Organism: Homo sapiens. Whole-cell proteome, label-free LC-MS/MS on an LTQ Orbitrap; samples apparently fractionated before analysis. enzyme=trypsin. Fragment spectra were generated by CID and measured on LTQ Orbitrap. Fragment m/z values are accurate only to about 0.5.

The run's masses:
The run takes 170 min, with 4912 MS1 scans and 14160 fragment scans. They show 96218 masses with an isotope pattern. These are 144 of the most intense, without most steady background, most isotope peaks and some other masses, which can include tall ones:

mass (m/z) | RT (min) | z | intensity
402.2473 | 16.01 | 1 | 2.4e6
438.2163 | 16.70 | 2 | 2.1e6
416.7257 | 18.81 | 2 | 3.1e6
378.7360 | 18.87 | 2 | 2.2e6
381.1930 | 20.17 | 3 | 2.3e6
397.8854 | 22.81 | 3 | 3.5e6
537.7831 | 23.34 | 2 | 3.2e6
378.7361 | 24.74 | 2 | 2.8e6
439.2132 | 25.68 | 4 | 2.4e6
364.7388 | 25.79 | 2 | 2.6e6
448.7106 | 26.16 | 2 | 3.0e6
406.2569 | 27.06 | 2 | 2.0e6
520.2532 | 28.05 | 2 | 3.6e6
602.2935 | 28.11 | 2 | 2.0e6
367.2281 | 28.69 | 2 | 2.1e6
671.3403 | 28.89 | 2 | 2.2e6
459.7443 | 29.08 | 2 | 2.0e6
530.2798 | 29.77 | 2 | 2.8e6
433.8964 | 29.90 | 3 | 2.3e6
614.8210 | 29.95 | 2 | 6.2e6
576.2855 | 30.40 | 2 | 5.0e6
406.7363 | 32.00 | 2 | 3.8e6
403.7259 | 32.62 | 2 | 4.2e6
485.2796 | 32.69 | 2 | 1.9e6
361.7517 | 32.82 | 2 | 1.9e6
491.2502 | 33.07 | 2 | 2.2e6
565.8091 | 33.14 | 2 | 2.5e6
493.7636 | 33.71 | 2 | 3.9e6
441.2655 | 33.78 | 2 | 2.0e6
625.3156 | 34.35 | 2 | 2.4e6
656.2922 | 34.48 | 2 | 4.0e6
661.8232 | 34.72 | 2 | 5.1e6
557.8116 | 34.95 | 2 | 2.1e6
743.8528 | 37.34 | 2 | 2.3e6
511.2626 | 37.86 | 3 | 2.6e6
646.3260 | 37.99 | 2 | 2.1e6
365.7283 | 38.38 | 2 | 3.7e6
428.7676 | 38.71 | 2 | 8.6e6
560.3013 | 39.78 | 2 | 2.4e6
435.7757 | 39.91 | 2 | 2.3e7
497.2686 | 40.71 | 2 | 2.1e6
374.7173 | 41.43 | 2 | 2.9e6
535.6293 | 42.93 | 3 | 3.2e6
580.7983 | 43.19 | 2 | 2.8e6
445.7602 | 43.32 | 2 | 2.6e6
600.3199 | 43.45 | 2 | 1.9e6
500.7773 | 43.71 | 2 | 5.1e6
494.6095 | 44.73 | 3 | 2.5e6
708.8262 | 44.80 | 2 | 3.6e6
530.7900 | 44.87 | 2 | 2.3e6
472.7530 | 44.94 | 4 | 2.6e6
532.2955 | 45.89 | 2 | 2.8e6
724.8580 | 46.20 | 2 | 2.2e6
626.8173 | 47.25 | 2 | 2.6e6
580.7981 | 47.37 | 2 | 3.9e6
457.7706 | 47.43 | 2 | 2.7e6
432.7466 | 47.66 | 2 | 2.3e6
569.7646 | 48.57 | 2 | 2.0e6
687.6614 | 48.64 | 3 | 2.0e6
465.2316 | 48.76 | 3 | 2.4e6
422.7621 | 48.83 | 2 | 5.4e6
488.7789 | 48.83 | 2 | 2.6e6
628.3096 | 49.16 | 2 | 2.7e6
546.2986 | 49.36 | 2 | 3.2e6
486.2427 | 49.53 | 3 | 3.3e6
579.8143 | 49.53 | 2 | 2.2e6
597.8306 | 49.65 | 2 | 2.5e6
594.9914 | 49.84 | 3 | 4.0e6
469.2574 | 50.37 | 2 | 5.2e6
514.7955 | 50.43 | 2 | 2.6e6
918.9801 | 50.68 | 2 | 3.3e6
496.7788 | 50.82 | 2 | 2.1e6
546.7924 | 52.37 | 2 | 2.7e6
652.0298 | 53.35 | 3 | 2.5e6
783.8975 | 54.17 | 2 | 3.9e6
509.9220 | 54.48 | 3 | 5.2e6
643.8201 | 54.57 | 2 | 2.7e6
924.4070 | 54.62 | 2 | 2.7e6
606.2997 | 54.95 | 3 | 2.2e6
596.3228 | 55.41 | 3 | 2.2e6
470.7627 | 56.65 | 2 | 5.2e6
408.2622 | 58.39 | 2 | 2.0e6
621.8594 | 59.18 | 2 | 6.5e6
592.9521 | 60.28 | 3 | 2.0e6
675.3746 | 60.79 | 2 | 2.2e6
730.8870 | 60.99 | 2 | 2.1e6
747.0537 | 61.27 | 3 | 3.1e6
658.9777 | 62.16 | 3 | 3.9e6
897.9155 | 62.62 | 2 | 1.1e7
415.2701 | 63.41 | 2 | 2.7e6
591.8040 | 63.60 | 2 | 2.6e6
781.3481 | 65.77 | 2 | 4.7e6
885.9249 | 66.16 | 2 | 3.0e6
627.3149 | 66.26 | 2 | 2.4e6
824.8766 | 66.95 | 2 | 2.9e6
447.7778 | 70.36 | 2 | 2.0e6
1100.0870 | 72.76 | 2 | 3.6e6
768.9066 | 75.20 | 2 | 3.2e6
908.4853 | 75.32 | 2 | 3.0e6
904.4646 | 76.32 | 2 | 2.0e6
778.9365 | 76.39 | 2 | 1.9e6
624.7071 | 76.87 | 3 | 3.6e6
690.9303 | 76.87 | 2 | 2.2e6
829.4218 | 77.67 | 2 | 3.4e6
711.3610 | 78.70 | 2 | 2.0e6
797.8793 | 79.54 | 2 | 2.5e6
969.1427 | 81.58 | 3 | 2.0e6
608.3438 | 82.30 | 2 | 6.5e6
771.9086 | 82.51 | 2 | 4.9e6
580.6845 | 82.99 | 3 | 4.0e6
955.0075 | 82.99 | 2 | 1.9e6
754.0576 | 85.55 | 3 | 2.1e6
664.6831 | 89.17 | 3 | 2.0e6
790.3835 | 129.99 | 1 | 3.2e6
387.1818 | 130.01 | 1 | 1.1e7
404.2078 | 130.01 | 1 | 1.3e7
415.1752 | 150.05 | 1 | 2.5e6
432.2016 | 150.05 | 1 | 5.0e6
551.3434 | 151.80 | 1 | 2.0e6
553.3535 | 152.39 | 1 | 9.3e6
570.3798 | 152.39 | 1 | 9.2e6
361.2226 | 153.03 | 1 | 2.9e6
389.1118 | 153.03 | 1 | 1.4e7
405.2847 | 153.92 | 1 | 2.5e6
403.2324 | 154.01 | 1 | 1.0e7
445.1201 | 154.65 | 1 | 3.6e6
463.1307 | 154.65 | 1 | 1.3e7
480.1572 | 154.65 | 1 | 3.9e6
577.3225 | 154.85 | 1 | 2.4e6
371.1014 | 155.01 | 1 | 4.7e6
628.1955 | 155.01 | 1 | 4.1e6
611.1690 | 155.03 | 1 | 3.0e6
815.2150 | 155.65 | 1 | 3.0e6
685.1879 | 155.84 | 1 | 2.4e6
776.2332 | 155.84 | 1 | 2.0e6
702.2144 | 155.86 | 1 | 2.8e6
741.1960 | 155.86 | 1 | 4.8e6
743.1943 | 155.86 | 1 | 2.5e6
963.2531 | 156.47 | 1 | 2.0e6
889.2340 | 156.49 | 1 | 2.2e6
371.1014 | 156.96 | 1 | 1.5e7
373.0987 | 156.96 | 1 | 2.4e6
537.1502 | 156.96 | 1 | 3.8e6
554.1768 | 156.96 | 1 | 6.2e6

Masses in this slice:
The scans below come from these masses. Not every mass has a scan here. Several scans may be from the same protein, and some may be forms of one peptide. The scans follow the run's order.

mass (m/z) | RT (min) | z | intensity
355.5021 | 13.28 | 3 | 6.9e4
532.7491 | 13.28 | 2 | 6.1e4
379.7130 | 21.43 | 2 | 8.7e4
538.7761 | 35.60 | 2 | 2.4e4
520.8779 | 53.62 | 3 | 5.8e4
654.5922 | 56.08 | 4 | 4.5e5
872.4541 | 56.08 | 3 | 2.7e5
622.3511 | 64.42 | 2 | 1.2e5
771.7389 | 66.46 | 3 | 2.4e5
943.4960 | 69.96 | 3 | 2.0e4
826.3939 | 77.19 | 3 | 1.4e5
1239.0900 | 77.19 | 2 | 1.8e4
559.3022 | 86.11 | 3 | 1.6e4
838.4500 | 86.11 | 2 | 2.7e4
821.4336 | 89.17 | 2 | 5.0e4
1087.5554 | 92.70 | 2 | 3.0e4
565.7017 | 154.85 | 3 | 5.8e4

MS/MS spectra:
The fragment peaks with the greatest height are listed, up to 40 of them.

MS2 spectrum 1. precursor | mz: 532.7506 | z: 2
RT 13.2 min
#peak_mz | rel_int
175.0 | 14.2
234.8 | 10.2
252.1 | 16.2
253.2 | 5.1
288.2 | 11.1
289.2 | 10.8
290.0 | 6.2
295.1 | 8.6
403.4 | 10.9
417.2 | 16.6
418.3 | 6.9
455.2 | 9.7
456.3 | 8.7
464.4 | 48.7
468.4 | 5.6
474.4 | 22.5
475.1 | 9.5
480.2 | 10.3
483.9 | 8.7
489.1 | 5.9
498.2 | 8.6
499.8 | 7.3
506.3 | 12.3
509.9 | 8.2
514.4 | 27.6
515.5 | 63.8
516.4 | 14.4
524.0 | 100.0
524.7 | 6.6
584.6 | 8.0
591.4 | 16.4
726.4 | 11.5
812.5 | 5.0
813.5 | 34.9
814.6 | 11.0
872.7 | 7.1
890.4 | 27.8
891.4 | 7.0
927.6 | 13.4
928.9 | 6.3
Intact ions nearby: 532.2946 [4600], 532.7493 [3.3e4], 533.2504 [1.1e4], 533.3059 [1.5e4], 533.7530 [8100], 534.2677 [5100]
Matched peaks: 524.0 (precursor-H2O++), 464.4 (y8++), 813.5 (y7+), 890.4 (b8+), 474.4 (y4+), 591.4 (b5+), 252.1 (b2+), 175.0 (y1+), 927.6 (y8+), 726.4 (y6+), 814.6 (y7+ iso1), 403.4 (y3+), 891.4 (b8+ iso1)
Suggested sequence: HNSHDALDR
Certainty: 99%

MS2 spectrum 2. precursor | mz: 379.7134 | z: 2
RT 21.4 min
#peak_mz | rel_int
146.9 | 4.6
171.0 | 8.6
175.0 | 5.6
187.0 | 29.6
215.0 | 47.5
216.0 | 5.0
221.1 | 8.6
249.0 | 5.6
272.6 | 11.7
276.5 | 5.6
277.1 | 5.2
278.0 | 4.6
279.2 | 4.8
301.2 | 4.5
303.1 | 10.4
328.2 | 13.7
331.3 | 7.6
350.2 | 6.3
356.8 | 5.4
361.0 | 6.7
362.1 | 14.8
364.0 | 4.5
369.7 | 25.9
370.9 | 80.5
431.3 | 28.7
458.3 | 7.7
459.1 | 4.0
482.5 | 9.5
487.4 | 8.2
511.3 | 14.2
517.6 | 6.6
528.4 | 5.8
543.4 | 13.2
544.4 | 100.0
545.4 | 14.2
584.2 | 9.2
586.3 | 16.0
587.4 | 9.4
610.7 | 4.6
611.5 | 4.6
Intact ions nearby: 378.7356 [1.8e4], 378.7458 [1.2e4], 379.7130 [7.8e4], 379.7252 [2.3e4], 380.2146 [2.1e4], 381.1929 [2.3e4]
Matched peaks: 544.4 (y5+), 370.9 (precursor-H2O++), 215.0 (b2+), 545.4 (y5+ iso1), 303.1 (y2+), 487.4 (y4+), 175.0 (y1+)
Suggested sequence: ITGPSQR
Certainty: 65%

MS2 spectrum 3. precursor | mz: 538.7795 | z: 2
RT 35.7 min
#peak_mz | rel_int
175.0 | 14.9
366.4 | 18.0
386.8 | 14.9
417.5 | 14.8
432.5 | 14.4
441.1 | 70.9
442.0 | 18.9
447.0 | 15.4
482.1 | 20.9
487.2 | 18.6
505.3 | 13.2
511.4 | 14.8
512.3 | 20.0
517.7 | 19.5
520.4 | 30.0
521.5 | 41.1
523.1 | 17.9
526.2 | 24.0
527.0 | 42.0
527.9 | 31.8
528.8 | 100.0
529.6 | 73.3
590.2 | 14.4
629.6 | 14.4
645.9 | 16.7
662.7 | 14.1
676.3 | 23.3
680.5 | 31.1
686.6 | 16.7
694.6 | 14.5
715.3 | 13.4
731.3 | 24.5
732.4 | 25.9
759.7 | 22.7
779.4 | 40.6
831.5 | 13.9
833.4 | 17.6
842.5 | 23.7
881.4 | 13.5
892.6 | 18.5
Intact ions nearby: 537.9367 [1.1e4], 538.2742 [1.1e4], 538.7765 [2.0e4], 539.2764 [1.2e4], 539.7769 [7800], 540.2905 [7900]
Matched peaks: 779.4 (y6+), 680.5 (y5+), 512.3 (b5+), 892.6 (y7+), 447.0 (y7++), 175.0 (y1+)
Suggested sequence: ALIVDESC[+71.0371]R
Certainty: 90%

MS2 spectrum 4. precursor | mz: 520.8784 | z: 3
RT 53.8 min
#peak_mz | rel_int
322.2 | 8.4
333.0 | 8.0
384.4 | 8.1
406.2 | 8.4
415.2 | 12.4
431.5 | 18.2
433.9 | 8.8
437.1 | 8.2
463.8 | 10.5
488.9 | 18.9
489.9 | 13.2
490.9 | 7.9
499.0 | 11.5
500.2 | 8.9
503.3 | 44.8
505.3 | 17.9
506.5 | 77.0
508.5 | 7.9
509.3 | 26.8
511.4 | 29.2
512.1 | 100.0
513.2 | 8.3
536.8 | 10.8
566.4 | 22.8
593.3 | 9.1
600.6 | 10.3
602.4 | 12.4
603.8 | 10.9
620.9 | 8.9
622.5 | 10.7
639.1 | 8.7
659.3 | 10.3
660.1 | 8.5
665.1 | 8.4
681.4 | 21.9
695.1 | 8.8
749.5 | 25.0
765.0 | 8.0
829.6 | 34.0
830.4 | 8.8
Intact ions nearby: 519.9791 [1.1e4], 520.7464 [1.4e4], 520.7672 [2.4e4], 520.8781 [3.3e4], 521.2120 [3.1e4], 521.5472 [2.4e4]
Matched peaks: 506.5 (b10++), 639.1 (b6+), 406.2 (y4+)
Suggested sequence: [Acetyl]-M[Oxidation]SGSM[Oxidation]ATAEASGSDGK
Certainty: 60%

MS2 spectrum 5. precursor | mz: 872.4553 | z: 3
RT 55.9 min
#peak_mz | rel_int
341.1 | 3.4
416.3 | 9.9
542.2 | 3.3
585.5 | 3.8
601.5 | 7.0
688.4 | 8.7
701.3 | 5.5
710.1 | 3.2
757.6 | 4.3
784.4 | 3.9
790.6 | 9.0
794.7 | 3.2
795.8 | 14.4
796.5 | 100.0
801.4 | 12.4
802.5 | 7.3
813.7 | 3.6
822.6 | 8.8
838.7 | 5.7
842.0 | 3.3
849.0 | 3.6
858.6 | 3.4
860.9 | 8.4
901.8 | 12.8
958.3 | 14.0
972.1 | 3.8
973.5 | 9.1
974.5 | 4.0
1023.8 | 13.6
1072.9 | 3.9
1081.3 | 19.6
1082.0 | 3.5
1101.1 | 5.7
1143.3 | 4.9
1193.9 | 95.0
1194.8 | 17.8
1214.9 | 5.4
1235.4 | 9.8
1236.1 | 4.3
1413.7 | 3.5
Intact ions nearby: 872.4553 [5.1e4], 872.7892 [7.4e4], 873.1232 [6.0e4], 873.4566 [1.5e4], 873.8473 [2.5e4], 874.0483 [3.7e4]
Matched peaks: 796.5 (y25+++ or b7-H2O+), 1193.9 (y25++), 1081.3 (y23++), 958.3 (y21++), 1023.8 (y22++), 901.8 (y20++), 801.4 (y8+), 416.3 (y4+), 1235.4 (b26++), 973.5 (y10+), 822.6 (y18++), 688.4 (y7+), 802.5 (y8+ iso1), 601.5 (y6+), 1214.9 (y13+), 974.5 (y10+ iso1), 849.0 (y19-H2O++)
Suggested sequence: TKPQDMISAGGESVAGITAISGKPGDK
Certainty: 99%

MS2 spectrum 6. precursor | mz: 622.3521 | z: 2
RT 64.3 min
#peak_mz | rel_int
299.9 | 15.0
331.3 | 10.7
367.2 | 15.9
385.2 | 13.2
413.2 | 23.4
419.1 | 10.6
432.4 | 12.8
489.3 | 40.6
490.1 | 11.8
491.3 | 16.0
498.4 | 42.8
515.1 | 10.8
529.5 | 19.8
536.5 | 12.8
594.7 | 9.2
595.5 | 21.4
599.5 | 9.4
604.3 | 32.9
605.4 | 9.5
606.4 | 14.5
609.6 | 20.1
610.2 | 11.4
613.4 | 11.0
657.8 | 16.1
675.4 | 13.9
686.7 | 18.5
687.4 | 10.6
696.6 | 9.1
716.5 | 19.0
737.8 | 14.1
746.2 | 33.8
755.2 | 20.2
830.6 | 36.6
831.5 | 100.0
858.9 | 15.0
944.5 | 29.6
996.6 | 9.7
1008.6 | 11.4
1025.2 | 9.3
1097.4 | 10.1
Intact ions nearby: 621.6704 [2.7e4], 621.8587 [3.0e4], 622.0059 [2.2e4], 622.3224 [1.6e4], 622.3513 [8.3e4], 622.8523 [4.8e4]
Matched peaks: 489.3 (y4+), 944.5 (y7+), 675.4 (y5+), 432.4 (y3+), 613.4 (precursor-H2O++)
Suggested sequence: EVARLWGERK
Certainty: 95%

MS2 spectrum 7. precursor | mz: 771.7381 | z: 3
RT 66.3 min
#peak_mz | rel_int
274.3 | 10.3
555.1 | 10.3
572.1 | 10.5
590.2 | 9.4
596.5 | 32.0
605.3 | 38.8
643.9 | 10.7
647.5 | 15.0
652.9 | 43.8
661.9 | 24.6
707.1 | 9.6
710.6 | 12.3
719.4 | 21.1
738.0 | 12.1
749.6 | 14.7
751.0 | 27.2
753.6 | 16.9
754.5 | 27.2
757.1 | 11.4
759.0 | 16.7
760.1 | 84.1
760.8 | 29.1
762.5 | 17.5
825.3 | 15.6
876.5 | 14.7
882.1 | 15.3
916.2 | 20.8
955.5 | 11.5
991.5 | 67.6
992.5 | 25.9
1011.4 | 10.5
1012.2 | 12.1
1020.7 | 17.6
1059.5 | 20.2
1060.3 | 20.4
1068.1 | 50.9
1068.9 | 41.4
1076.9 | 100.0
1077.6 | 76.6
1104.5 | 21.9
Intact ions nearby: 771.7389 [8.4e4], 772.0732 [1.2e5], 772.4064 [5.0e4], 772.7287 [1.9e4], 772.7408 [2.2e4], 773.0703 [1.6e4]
Matched peaks: 991.5 (b9+), 652.9 (y12-H2O++), 605.3 (y11++), 596.5 (y11-H2O++), 992.5 (b9+ iso1), 661.9 (y12++), 1104.5 (b10+), 1011.4 (y9+), 555.1 (y10++), 590.2 (b5+)
Suggested sequence: NTQM[Oxidation]VSSNIITPISLDDVPPR
Certainty: 90%

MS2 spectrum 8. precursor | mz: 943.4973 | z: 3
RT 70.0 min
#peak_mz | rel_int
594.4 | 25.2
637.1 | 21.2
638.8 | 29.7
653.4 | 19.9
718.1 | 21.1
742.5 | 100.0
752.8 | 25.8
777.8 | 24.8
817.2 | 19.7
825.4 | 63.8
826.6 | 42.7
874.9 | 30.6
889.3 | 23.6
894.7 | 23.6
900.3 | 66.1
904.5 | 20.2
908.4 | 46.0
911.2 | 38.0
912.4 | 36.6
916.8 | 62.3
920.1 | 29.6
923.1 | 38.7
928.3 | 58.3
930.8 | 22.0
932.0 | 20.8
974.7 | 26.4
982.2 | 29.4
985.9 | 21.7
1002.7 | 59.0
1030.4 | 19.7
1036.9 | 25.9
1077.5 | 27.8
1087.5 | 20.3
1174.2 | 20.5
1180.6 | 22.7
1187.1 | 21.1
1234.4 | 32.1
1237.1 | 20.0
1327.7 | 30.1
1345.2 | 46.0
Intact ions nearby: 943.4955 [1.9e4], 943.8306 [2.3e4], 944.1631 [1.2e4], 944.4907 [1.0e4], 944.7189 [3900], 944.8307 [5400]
Matched peaks: 742.5 (y15++), 900.3 (y10+), 825.4 (b10+), 1002.7 (y21++), 1327.7 (b30++), 777.8 (y16++), 1087.5 (y23++), 1237.1 (y27++)
Suggested sequence: EVAGGAAVGLSPPAPAPFPLEPGDAATAAAR
Certainty: 90%

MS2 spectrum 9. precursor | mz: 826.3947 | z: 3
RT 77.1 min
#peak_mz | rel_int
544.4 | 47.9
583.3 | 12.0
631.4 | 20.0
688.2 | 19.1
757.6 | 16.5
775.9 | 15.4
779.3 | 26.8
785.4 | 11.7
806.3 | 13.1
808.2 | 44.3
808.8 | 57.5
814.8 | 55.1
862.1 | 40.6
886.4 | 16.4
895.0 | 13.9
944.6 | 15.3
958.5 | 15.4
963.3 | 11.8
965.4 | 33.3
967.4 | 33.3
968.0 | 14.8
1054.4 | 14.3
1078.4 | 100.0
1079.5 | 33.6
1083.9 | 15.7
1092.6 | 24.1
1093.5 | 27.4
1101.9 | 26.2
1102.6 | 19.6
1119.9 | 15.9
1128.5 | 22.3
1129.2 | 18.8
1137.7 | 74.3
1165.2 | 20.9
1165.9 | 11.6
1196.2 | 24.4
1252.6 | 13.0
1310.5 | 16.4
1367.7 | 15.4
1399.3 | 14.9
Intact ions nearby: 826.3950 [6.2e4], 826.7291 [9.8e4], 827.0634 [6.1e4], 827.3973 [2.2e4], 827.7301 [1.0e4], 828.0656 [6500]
Matched peaks: 1078.4 (b11+), 1137.7 (b23++), 808.8 (b16++), 544.4 (y6+), 862.1 (y9+), 1079.5 (b11+ iso1), 967.4 (b19++), 965.4 (b10+), 779.3 (b8+), 1101.9 (b22++), 1128.5 (b23-H2O++), 631.4 (y7+), 688.2 (y8+), 757.6 (b15++), 886.4 (b17-H2O++), 958.5 (b19-H2O++), 1367.7 (b14+), 1399.3 (y14+), 1252.6 (b13+), 583.3 (b12++), 963.3 (y10+), 1165.9 (b24++)
Suggested sequence: PIGPDDAIDALSSDFTC[+71.0371]GSPTAAGK
Certainty: 90%

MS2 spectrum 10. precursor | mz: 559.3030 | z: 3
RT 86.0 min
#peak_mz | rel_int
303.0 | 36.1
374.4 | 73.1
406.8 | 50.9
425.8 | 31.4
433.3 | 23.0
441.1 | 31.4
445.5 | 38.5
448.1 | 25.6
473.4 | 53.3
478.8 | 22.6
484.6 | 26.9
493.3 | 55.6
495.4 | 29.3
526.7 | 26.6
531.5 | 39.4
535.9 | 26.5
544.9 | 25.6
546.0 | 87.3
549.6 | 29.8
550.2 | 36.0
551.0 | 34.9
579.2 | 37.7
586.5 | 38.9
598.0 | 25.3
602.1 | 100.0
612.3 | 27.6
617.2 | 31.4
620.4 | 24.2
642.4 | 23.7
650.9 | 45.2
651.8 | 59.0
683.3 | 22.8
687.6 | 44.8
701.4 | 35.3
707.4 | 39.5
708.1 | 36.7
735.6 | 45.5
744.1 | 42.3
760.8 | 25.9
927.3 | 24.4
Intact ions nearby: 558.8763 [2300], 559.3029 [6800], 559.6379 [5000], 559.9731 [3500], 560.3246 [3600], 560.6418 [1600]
Matched peaks: 546.0 (b9++), 374.4 (y3+), 651.8 (b11++), 473.4 (y4+), 406.8 (y7++), 650.9 (y11++), 687.6 (b12++), 707.4 (y12++), 586.5 (y5+)
Suggested sequence: DFIDNQMLLLVAQR
Certainty: 99%

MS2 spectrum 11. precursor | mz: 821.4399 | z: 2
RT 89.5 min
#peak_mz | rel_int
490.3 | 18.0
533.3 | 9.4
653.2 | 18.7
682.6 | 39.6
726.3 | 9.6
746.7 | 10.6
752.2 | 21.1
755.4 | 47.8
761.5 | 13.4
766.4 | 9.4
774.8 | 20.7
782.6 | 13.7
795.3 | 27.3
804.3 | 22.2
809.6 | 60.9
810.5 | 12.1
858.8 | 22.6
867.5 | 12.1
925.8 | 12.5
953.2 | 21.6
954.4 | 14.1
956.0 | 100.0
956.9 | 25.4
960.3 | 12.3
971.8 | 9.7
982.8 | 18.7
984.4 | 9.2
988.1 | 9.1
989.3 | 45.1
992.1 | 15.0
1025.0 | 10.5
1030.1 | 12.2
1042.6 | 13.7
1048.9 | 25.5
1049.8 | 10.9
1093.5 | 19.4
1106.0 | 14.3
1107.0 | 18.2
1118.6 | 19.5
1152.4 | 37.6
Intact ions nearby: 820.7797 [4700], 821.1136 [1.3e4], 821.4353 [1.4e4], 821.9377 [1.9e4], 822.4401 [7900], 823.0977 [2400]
Matched peaks: 989.3 (b9+), 1152.4 (b10+), 653.2 (y5+), 490.3 (y4+), 867.5 (y7+), 766.4 (y6+)
Suggested sequence: LAQEGIYTLYPFIN
Certainty: 80%

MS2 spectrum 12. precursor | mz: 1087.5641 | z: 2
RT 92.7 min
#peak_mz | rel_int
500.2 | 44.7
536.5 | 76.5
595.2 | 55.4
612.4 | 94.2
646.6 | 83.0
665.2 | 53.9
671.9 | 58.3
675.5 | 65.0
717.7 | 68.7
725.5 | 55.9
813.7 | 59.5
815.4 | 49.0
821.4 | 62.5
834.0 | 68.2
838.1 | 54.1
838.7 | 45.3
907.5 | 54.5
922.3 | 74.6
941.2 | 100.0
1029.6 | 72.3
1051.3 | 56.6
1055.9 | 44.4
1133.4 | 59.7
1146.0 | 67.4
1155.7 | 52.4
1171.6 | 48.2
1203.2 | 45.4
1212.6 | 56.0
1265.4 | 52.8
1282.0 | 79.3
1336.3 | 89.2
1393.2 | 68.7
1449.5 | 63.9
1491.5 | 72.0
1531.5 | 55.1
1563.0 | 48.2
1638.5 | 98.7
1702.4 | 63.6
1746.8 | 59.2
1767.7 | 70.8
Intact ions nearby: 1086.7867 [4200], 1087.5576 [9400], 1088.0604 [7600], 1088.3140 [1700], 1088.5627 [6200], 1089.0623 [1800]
Matched peaks: 1336.3 (y11+), 1767.7 (b16+), 1449.5 (y12+), 821.4 (b8-NH3+), 1746.8 (y15+), 725.5 (b7+ or y12++), 595.2 (b6-NH3+), 907.5 (y7+), 665.2 (y5+), 1563.0 (y13+)
Suggested sequence: NEALIALLNEGEELEELM[Oxidation]K
Certainty: 90%

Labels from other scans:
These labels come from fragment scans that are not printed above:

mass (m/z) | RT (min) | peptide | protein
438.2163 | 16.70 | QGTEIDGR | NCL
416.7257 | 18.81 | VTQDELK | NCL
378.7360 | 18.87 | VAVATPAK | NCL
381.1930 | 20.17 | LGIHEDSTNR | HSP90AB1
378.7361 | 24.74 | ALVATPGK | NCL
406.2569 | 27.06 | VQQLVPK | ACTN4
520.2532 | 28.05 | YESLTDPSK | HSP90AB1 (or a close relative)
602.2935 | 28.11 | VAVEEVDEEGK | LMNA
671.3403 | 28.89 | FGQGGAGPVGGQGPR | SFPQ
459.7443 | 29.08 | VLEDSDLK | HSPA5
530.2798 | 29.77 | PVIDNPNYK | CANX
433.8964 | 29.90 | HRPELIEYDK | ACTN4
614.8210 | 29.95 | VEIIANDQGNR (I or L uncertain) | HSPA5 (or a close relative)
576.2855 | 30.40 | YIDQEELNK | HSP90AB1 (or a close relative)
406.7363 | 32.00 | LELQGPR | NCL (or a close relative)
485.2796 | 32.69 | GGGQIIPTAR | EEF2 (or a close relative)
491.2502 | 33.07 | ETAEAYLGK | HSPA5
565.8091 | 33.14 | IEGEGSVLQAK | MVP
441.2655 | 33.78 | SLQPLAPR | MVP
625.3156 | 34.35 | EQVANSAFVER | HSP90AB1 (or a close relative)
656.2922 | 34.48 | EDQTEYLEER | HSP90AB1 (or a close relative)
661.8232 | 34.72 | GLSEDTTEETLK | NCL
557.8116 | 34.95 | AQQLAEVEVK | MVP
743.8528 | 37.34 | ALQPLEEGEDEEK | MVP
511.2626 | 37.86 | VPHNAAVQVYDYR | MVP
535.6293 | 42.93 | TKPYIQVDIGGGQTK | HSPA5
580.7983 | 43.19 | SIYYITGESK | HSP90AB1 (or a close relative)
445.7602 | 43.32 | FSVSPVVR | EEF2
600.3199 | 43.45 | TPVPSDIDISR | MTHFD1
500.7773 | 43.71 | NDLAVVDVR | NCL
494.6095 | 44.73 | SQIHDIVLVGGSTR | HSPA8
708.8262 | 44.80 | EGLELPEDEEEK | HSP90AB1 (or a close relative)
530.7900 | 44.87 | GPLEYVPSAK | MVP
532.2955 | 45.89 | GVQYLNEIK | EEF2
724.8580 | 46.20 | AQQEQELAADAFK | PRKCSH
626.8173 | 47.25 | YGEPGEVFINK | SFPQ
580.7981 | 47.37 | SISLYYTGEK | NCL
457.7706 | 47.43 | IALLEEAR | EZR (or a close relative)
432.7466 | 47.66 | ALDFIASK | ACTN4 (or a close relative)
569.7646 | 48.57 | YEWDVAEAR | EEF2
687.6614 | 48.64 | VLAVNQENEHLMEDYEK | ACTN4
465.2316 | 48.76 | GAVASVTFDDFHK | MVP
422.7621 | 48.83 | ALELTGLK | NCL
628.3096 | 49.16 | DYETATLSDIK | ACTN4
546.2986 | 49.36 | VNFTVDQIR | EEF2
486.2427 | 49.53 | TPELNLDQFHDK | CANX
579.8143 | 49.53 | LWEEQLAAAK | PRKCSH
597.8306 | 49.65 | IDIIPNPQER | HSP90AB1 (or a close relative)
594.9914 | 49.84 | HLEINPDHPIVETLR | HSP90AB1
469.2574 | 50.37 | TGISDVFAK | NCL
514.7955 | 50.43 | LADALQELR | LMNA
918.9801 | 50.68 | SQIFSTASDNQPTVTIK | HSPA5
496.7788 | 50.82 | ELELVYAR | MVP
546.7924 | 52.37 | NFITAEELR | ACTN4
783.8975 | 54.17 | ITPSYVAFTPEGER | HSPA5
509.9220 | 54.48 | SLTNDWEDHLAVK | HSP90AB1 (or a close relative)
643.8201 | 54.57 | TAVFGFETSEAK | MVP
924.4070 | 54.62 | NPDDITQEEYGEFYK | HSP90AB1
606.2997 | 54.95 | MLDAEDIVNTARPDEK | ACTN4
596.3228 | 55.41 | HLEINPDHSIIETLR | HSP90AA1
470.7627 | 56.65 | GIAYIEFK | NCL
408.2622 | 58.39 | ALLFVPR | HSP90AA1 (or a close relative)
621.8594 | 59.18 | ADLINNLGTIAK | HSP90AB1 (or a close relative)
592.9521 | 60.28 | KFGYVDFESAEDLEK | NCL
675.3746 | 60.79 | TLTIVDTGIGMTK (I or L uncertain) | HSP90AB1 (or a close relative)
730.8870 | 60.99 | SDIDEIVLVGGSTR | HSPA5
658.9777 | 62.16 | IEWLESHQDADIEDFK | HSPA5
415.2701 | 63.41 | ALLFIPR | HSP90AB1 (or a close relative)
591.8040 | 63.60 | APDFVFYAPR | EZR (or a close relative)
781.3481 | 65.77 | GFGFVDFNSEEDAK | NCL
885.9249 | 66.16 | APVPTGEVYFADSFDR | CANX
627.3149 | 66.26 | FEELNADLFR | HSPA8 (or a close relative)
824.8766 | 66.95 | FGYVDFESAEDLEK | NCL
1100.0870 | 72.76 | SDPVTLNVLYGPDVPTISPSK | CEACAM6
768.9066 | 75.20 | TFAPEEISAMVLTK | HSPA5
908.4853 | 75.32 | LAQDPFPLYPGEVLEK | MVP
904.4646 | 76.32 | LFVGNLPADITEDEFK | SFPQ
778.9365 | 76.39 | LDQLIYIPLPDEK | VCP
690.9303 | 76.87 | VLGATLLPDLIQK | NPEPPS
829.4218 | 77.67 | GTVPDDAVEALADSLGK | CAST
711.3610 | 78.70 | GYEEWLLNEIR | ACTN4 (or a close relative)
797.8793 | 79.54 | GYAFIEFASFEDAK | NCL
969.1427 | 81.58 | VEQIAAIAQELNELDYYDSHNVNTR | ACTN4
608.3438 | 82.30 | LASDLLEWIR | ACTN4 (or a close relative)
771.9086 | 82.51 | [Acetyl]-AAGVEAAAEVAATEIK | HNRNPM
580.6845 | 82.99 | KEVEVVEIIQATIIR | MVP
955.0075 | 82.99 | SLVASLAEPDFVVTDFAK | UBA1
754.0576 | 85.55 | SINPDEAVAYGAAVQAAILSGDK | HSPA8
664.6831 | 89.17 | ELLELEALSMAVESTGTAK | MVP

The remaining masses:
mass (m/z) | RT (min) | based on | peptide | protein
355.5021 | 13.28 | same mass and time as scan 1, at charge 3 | HNSHDALDR | SCEL
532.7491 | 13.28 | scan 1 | HNSHDALDR | SCEL
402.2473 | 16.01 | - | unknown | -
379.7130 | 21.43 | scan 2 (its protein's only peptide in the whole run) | ITGPSQR (uncertain) | KIR2DL4, if the peptide is right (rests on one peptide)
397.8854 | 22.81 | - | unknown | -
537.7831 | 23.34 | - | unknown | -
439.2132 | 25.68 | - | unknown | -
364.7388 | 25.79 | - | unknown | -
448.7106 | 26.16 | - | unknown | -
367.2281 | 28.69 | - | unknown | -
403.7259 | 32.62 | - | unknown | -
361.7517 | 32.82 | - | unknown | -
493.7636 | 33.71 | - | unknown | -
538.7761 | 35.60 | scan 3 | ALIVDESC[+71.0371]R | PPP1R18
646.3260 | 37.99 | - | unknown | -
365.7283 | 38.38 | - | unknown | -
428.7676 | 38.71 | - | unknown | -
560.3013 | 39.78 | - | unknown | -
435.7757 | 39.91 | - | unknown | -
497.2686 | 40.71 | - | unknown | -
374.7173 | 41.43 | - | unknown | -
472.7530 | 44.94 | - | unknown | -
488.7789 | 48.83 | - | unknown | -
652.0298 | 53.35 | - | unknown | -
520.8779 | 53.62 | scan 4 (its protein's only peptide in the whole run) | [Acetyl]-M[Oxidation]SGSM[Oxidation]ATAEASGSDGK (uncertain) | CYB5B, if the peptide is right (rests on one peptide)
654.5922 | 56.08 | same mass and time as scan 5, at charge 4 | TKPQDMISAGGESVAGITAISGKPGDK | CAST
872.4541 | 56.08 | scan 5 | TKPQDMISAGGESVAGITAISGKPGDK | CAST
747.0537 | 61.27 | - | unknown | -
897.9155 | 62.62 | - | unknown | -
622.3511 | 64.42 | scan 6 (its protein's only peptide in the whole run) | EVARLWGERK | ETV2 (rests on one peptide)
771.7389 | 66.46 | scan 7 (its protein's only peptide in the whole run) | NTQM[Oxidation]VSSNIITPISLDDVPPR | PDE8A (rests on one peptide)
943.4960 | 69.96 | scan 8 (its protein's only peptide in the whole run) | EVAGGAAVGLSPPAPAPFPLEPGDAATAAAR | SIX4 (rests on one peptide)
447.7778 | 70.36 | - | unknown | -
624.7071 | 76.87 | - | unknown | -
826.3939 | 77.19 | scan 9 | PIGPDDAIDALSSDFTC[+71.0371]GSPTAAGK | CAST
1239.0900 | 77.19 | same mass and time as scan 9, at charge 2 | PIGPDDAIDALSSDFTC[+71.0371]GSPTAAGK | CAST
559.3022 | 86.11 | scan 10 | DFIDNQMLLLVAQR | SSH3
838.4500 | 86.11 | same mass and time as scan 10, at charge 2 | DFIDNQMLLLVAQR | SSH3
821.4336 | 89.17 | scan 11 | LAQEGIYTLYPFIN (uncertain) | NSUN2, if the peptide is right
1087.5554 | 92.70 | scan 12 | NEALIALLNEGEELEELM[Oxidation]K | PLS1
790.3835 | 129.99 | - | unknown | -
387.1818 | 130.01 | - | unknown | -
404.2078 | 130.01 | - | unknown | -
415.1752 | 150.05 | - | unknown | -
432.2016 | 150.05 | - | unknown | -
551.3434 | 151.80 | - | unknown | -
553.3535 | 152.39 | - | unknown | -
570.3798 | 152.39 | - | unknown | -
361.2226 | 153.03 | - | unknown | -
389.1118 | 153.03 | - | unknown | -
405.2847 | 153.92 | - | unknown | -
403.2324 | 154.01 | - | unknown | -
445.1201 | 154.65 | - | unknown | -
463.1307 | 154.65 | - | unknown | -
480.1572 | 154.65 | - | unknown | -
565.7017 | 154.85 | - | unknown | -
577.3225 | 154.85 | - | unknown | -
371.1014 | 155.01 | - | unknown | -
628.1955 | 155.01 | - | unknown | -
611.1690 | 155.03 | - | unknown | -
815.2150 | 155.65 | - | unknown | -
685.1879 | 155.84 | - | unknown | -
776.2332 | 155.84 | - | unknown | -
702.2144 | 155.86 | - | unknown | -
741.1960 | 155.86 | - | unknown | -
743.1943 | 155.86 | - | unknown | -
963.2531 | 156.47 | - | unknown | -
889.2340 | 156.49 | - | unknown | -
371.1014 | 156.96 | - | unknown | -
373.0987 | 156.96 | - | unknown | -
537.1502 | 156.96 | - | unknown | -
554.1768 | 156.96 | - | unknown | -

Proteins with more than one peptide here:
- Scans 5 and 9: 2 peptides of Calpastatin (CAST, P20810). These scans cover residues 101-127 and 225-249 of its 708 residues.